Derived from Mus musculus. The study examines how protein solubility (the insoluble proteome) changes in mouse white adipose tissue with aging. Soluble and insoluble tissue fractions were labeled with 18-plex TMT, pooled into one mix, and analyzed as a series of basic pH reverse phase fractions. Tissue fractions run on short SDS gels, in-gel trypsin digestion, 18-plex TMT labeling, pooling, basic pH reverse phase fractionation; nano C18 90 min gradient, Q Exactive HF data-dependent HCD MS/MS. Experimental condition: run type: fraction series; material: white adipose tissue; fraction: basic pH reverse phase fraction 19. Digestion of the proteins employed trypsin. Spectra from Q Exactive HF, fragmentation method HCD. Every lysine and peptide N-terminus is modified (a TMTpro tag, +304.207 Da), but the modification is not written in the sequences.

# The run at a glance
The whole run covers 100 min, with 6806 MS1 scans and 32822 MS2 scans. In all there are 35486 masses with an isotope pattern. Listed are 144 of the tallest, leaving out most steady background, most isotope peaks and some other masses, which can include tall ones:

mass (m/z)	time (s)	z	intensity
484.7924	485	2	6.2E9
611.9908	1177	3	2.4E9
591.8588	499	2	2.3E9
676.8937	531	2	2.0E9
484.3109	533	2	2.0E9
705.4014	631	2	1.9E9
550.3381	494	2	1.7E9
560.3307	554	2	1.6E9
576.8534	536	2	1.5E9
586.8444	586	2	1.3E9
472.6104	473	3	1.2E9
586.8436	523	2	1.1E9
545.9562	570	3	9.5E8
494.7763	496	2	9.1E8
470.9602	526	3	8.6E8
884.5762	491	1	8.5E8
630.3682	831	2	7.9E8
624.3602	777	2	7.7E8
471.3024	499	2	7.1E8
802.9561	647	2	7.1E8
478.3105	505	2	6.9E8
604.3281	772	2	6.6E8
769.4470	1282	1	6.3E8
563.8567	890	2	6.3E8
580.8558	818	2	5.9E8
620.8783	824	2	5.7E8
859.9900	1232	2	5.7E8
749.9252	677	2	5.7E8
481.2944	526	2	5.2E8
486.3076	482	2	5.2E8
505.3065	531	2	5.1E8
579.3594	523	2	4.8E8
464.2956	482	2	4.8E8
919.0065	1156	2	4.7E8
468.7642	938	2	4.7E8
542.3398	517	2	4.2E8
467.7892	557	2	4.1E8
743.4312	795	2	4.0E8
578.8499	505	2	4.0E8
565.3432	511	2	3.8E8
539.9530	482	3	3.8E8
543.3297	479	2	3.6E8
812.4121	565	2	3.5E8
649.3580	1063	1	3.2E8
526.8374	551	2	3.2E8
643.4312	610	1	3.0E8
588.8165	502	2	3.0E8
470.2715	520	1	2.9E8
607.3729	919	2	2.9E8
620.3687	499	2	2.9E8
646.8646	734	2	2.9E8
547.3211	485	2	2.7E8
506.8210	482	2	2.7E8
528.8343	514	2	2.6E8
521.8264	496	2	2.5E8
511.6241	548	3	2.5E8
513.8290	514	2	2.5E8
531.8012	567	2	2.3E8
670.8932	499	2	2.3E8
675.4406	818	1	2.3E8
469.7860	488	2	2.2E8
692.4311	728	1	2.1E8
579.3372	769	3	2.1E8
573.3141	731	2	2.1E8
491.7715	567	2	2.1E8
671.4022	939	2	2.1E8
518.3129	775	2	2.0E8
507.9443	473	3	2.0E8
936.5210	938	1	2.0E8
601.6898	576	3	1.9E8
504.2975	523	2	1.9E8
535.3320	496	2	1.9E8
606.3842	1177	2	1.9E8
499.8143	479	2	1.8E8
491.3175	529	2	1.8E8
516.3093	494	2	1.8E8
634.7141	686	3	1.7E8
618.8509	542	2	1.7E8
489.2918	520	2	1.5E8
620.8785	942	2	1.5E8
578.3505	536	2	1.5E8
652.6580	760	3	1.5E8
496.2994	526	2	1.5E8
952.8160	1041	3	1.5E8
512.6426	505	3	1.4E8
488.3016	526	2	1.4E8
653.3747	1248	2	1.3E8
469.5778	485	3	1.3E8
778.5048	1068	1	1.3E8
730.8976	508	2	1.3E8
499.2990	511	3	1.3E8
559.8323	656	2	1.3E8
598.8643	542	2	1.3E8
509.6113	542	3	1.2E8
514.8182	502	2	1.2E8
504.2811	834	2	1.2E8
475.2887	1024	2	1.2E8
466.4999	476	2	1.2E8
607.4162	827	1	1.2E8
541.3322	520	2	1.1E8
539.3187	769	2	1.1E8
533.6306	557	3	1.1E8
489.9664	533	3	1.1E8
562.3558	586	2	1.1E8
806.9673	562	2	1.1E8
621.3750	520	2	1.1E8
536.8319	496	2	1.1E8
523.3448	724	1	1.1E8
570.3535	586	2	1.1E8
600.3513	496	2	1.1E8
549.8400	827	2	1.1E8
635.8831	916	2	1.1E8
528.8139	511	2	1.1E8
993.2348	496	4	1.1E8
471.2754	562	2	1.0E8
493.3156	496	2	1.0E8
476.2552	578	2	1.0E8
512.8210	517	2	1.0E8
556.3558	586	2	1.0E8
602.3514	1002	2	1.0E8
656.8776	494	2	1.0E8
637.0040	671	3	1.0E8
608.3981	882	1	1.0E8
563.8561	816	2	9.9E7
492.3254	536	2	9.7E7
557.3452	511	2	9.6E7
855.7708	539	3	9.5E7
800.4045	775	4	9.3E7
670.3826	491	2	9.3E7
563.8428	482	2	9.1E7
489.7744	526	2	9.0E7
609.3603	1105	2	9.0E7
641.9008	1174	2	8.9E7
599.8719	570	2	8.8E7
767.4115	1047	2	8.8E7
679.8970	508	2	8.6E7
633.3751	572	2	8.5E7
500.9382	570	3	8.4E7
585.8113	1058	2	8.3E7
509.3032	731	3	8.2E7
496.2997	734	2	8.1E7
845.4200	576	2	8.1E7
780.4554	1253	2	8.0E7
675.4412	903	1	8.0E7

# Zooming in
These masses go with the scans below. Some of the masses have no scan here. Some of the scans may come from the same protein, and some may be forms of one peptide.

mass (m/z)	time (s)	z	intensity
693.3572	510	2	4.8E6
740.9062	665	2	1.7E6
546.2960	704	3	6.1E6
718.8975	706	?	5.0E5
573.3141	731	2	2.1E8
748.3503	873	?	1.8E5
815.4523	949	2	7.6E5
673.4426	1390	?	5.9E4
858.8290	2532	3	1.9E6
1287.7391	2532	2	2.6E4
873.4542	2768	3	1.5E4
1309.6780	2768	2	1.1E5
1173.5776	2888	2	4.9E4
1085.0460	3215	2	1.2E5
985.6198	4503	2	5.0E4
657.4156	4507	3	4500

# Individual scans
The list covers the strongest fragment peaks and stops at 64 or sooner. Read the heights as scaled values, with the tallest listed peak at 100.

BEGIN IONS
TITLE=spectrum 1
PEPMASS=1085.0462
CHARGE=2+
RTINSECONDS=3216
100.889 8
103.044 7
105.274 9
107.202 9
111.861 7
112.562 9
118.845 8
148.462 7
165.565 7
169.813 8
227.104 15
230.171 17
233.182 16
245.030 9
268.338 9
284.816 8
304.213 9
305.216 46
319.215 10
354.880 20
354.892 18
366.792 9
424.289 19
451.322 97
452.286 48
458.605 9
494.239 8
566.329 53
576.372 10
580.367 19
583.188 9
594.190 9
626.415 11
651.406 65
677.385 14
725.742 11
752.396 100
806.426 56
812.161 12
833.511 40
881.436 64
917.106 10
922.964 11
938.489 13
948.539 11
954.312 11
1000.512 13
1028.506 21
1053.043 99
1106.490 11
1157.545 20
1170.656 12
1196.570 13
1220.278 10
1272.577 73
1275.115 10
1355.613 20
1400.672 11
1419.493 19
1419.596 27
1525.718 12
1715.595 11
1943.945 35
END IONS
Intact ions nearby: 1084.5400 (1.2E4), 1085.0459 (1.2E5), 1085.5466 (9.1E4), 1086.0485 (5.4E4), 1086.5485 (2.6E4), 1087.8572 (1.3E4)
Identified fragments:
mz,ion
451.32,y1
580.37,y2
651.41,y3
452.29,b1
566.33,b2
752.40,b4
881.44,b5
1028.51,b6
1157.55,b7
1272.58,b8
833.51,y5-CH4SO
948.54,y6-CH4SO
1400.67,y9-NH3
1355.61,b9-CH4SO
1525.72,b11-CH4SO
424.29,a1
1000.51,a6
1053.04,precursor-CH4SO^2
305.22,whole tag
Proposed sequence: FNADEFEDM[+15.9949]VAEK
Conf.: 99%

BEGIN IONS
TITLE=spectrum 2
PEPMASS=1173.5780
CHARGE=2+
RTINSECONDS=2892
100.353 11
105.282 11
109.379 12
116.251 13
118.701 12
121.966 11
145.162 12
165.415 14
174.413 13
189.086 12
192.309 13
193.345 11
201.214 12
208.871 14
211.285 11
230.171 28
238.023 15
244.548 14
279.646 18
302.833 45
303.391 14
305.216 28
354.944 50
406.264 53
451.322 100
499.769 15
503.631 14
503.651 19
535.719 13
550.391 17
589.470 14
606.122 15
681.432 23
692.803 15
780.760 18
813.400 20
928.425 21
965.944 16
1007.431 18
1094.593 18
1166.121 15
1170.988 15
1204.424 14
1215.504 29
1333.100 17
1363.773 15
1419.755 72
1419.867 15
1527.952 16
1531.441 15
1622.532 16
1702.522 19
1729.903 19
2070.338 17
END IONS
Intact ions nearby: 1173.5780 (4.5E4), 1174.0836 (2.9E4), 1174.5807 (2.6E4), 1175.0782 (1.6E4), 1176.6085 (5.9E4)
Identified fragments:
mz,ion
451.32,y1
550.39,y2
681.43,y3
406.26,b1
813.40,b4
928.43,b5
1215.50,b8
305.22,whole tag
Proposed sequence: TYEDDGDDYSSIMVK
Conf.: 99%

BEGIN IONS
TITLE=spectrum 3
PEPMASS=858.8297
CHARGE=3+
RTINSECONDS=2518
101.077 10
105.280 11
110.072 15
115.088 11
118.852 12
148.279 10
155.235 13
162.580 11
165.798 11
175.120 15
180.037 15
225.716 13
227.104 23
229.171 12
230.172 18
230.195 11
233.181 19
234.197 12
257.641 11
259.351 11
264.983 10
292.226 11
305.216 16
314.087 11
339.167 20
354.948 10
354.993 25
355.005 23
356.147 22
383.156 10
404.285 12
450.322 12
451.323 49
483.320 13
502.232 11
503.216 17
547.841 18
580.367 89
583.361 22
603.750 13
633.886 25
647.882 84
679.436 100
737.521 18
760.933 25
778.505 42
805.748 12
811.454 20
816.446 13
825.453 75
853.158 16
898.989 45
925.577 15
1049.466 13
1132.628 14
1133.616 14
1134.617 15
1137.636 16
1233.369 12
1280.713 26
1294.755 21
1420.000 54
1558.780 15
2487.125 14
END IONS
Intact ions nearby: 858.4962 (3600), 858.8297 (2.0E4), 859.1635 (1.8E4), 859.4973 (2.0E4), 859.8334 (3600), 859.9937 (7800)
Identified fragments:
mz,ion
451.32,y1
580.37,y2
679.44,y3
778.51,y4
925.58,y5
1280.71,y8
737.52,b1
483.32,b3^2
547.84,b4^2
583.36,b5^2
1294.76,b6
647.88,b6^2
760.93,b8^2
825.45,b9^2
898.99,b10^2
816.45,b9-H2O^2
853.16,precursor-NH3^3
227.10,int EP
356.15,int EPE
503.22,int PEEF
305.22,whole tag
Proposed sequence: KVEEAEPEEFVVEK
Conf.: 99%

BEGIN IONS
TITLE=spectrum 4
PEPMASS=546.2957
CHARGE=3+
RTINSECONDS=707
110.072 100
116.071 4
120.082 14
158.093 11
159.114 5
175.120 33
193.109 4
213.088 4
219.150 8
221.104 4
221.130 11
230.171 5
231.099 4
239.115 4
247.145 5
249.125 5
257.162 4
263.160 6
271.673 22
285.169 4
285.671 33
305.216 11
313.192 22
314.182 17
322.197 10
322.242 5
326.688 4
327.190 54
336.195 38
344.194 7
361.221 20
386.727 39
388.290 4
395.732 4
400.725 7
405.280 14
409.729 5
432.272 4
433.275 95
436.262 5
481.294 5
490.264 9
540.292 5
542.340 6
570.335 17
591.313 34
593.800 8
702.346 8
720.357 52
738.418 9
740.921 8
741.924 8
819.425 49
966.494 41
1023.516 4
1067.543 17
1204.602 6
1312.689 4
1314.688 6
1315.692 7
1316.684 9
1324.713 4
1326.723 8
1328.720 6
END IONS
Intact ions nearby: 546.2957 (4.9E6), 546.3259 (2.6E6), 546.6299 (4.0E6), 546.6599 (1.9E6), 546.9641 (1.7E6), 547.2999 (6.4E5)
Identified fragments:
mz,ion
175.12,y1
361.22,y3
490.26,y4
591.31,y5
720.36,y6
819.43,y7
966.49,y8
1067.54,y9
1204.60,y10
433.28,b1
570.34,b2
285.67,b2^2
336.20,b3^2
409.73,b4^2
158.09,y1-NH3
257.16,y2-NH3
344.19,y3-NH3
702.35,y6-H2O
593.80,y10-H2O^2
327.19,b3-H2O^2
400.73,b4-H2O^2
405.28,a1
542.34,a2
540.29,precursor-H2O^3
213.09,int ET-H2O
219.15,int FV-CO
221.10,int HT-H2O
221.13,int TF-CO
231.10,int ET
239.12,int HT
247.15,int FV
249.13,int TF
110.07,Imm-H
120.08,Imm-F
305.22,whole tag
Proposed sequence: QHTFVETESVR
Conf.: 99%

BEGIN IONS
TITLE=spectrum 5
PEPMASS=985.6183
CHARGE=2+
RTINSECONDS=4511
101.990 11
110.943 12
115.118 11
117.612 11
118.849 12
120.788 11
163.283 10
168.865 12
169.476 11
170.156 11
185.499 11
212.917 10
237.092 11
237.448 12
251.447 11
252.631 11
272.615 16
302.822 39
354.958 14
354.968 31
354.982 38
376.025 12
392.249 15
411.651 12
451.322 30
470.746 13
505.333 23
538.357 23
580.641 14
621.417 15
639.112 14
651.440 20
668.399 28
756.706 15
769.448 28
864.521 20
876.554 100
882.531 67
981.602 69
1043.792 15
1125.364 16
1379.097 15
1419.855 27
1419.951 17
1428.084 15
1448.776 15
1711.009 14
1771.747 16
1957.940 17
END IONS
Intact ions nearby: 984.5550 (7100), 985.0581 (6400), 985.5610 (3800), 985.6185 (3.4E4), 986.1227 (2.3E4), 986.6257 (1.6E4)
Identified fragments:
mz,ion
451.32,y1
538.36,y2
651.44,y3
876.55,y5
392.25,b1
505.33,b2
668.40,b3
769.45,b4
882.53,b5
981.60,b6
864.52,b5-H2O
Proposed sequence: SLYTLVLPQISK
Conf.: 99%

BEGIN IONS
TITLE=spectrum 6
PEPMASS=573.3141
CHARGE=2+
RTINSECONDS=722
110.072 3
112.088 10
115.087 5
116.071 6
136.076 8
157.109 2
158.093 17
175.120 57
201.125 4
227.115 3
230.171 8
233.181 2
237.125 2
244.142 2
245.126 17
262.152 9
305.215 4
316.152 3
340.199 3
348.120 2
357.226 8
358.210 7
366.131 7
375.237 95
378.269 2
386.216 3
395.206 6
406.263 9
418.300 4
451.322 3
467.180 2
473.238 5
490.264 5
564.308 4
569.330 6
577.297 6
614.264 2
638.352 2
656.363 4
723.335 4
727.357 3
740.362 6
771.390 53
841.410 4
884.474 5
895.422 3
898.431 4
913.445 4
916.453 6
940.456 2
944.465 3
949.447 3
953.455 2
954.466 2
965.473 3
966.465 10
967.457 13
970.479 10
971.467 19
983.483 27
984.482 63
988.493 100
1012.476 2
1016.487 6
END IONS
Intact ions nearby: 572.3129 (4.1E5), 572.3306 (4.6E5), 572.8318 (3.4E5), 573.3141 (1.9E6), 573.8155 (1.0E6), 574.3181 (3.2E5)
Identified fragments:
mz,ion
175.12,y1
262.15,y2
375.24,y3
490.26,y4
577.30,y5
740.36,y6
406.26,b1
569.33,b2
656.36,b3
771.39,b4
884.47,b5
157.11,y1-H2O
158.09,y1-NH3
244.14,y2-H2O
245.13,y2-NH3
357.23,y3-H2O
358.21,y3-NH3
473.24,y4-NH3
237.13,y4-NH3^2
723.34,y6-NH3
638.35,b3-H2O
378.27,a1
564.31,precursor-H2O^2
201.13,int LS
316.15,int SDL
348.12,int YSD-H2O
366.13,int YSD
112.09,Imm-R-NH3
136.08,Imm-Y
305.22,whole tag
Proposed sequence: TYSDLSR
Conf.: 99%

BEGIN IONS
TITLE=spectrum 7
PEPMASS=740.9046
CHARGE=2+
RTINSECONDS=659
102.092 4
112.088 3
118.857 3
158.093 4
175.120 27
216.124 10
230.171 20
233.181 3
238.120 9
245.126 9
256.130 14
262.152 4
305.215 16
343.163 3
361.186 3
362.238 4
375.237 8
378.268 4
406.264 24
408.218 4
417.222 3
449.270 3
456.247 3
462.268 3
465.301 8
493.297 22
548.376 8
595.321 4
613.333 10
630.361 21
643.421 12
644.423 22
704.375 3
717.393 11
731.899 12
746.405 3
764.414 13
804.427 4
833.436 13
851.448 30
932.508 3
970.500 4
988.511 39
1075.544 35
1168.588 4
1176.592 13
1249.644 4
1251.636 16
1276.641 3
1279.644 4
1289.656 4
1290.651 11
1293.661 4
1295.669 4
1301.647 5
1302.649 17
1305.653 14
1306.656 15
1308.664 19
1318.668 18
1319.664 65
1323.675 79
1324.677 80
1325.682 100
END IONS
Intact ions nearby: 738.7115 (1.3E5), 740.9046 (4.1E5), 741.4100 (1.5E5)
Identified fragments:
mz,ion
175.12,y1
262.15,y2
375.24,y3
462.27,y4
630.36,y6
717.39,y7
804.43,y8
988.51,y10
1075.54,y11
406.26,b1
493.30,b2
764.41,b5
851.45,b6
158.09,y1-NH3
245.13,y2-NH3
613.33,y6-NH3
970.50,y10-H2O
746.41,b5-H2O
833.44,b6-H2O
378.27,a1
465.30,a2
731.90,precursor-H2O^2
238.12,int SPA-H2O
256.13,int SPA
343.16,int SSPA
456.25,int PASLS
112.09,Imm-R-NH3
305.22,whole tag
Proposed sequence: TSPSSSPASLSR
Conf.: 99%

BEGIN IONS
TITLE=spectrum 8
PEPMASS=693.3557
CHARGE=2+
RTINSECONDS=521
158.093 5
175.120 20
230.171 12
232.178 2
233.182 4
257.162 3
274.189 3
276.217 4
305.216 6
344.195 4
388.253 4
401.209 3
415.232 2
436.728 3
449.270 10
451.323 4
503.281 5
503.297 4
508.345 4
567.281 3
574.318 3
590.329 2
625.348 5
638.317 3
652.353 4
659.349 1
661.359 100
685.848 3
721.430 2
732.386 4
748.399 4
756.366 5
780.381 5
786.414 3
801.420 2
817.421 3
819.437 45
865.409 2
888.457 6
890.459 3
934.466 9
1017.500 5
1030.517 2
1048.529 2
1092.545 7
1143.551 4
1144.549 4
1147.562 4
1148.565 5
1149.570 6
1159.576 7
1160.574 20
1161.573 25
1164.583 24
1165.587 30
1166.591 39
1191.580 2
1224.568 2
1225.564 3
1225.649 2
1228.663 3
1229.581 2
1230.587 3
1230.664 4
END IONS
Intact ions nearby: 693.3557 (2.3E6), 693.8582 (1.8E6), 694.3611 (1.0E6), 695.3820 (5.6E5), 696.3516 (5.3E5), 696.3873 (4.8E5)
Identified fragments:
mz,ion
175.12,y1
274.19,y2
503.30,y5
590.33,y6
748.40,y8
819.44,y9
934.47,y10
567.28,b2
638.32,b3
158.09,y1-NH3
257.16,y2-NH3
344.20,y3-NH3
415.23,y4-NH3
801.42,y9-H2O
503.28,b2-CH4SO
574.32,b3-CH4SO
732.39,b5-CH4SO
865.41,b6-H2O
890.46,b7-CH4SO
1048.53,b9-CH4SO
661.36,precursor-CH4SO^2
305.22,whole tag
Proposed sequence: M[+15.9949]DASASAASVR
Conf.: 90%

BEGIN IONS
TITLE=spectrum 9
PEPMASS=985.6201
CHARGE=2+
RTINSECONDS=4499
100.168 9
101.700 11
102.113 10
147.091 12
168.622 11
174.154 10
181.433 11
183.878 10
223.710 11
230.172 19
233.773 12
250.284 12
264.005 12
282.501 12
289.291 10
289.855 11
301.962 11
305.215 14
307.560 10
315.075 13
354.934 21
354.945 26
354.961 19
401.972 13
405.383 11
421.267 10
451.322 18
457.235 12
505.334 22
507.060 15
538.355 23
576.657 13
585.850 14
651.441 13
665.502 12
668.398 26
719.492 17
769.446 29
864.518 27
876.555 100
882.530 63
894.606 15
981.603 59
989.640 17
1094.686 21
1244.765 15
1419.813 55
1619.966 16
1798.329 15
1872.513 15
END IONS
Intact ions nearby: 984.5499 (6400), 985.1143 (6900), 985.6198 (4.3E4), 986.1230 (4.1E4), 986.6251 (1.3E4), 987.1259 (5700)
The same precursor as scan 5 and at about the same time. Recurring here: that scan's b3, b4, b5, b6, y1, y2, y3 and y5.
Identified fragments:
mz,ion
451.32,y1
538.36,y2
651.44,y3
876.56,y5
989.64,y6
505.33,b2
668.40,b3
769.45,b4
882.53,b5
981.60,b6
1094.69,b7
864.52,b5-H2O
305.22,whole tag
Proposed sequence: SLYTLVLPQISK
Conf.: 99%

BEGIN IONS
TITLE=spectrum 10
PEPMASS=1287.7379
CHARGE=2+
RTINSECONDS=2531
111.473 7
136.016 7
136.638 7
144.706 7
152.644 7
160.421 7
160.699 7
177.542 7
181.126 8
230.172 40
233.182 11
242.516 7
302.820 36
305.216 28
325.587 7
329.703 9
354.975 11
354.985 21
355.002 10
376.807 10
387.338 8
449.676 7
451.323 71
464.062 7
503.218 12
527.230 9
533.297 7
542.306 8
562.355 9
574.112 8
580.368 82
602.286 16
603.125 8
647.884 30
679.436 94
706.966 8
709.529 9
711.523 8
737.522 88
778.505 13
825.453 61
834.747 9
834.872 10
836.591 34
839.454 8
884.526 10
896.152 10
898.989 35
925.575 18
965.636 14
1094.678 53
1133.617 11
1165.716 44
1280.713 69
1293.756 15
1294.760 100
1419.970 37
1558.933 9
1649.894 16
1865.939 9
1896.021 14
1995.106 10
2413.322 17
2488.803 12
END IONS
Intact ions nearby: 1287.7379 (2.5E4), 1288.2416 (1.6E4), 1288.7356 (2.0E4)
Same neutral mass as scan 3, in a different charge state and at about the same time. Recurring here: scan 3's b9^2, b10^2, y1, y2, y3, y4, y5 and y8.
Identified fragments:
mz,ion
451.32,y1
580.37,y2
679.44,y3
778.51,y4
925.58,y5
1280.71,y8
737.52,b1
836.59,b2
965.64,b3
1094.68,b4
1165.72,b5
1294.76,b6
1649.89,b9
825.45,b9^2
898.99,b10^2
1995.11,b12
562.36,y2-H2O
709.53,a1
503.22,int PEEF
602.29,int PEEFV
305.22,whole tag
Proposed sequence: KVEEAEPEEFVVEK
Conf.: 99%

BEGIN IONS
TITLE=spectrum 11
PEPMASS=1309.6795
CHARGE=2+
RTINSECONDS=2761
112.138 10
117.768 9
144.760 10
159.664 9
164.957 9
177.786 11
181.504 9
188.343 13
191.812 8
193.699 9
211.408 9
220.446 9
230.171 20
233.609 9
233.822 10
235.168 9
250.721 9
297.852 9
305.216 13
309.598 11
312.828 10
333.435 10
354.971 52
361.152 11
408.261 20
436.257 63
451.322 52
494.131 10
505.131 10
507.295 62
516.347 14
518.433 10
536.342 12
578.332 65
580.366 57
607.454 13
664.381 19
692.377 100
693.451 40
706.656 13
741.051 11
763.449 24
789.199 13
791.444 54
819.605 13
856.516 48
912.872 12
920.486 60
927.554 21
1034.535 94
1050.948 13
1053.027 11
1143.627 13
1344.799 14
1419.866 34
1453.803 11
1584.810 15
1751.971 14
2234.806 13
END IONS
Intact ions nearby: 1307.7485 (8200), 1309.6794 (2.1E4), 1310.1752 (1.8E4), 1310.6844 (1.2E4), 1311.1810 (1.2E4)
Identified fragments:
mz,ion
451.32,y1
580.37,y2
693.45,y3
856.52,y4
927.55,y5
1143.63,y7
1584.81,y12
436.26,b1
507.30,b2
578.33,b3
692.38,b4
791.44,b5
920.49,b6
1034.54,b7
408.26,a1
664.38,a4
763.45,a5
305.22,whole tag
Proposed sequence: MAANVENPASADSEAYIEK
Conf.: 99%

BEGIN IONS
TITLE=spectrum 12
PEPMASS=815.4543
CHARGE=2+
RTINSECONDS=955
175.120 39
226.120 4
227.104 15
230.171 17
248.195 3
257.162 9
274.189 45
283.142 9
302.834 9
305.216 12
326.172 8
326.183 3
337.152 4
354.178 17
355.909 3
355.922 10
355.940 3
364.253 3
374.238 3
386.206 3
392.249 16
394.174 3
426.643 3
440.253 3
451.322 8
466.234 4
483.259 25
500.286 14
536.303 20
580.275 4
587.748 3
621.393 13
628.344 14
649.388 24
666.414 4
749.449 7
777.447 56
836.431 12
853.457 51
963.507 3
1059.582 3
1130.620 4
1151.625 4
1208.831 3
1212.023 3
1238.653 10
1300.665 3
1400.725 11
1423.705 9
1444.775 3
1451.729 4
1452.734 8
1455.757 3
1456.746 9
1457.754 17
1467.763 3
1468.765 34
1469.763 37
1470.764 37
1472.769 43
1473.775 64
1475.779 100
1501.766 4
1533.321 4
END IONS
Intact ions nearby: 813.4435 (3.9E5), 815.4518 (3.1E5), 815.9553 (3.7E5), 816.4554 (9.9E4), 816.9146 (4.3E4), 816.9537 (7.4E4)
Identified fragments:
mz,ion
175.12,y1
274.19,y2
500.29,y4
628.34,y6
853.46,y8
1151.63,y11
1238.65,y12
392.25,b1
536.30,b3
649.39,b4
777.45,b5
1059.58,b8
1130.62,b9
257.16,y2-NH3
386.21,y3-NH3
483.26,y4-NH3
836.43,y8-NH3
963.51,y9-H2O
364.25,a1
621.39,a4
749.45,a5
226.12,int GAP
283.14,int PQG
326.17,int PEV
354.18,int QPQ
580.28,int PQGAPE
305.22,whole tag
Proposed sequence: SSGLQPQGAPEVR
Conf.: 99%

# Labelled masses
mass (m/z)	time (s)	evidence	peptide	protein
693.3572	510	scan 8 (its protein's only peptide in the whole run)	M[+15.9949]DASASAASVR	Akr7a2 (rests on one peptide)
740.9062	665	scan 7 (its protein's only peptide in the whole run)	TSPSSSPASLSR	Pcyt1a (rests on one peptide)
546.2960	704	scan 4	QHTFVETESVR	Arcn1
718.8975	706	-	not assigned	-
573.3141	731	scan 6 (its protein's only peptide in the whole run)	TYSDLSR	Apcs (rests on one peptide)
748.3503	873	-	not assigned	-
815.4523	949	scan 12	SSGLQPQGAPEVR	Kif13b
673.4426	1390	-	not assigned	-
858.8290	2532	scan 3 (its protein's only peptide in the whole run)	KVEEAEPEEFVVEK	Cbx3 (rests on one peptide)
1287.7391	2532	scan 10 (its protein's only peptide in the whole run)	KVEEAEPEEFVVEK	Cbx3 (rests on one peptide)
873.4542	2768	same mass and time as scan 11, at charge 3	MAANVENPASADSEAYIEK	Kif13b
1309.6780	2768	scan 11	MAANVENPASADSEAYIEK	Kif13b
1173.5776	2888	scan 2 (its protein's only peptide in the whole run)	TYEDDGDDYSSIMVK	Mtr (rests on one peptide)
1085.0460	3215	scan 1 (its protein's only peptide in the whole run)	FNADEFEDM[+15.9949]VAEK	Rpl10 (rests on one peptide)
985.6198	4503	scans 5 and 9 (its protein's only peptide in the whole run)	SLYTLVLPQISK	Tbrg4 (rests on one peptide)
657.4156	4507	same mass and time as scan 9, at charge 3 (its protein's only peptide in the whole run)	SLYTLVLPQISK	Tbrg4 (rests on one peptide)

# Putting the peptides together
- Scans 11 and 12: 2 peptides of Kinesin family member 13B (Kif13b, A0A286YCV9). These scans cover residues 1323-1341 and 1798-1810 of its 1847 residues.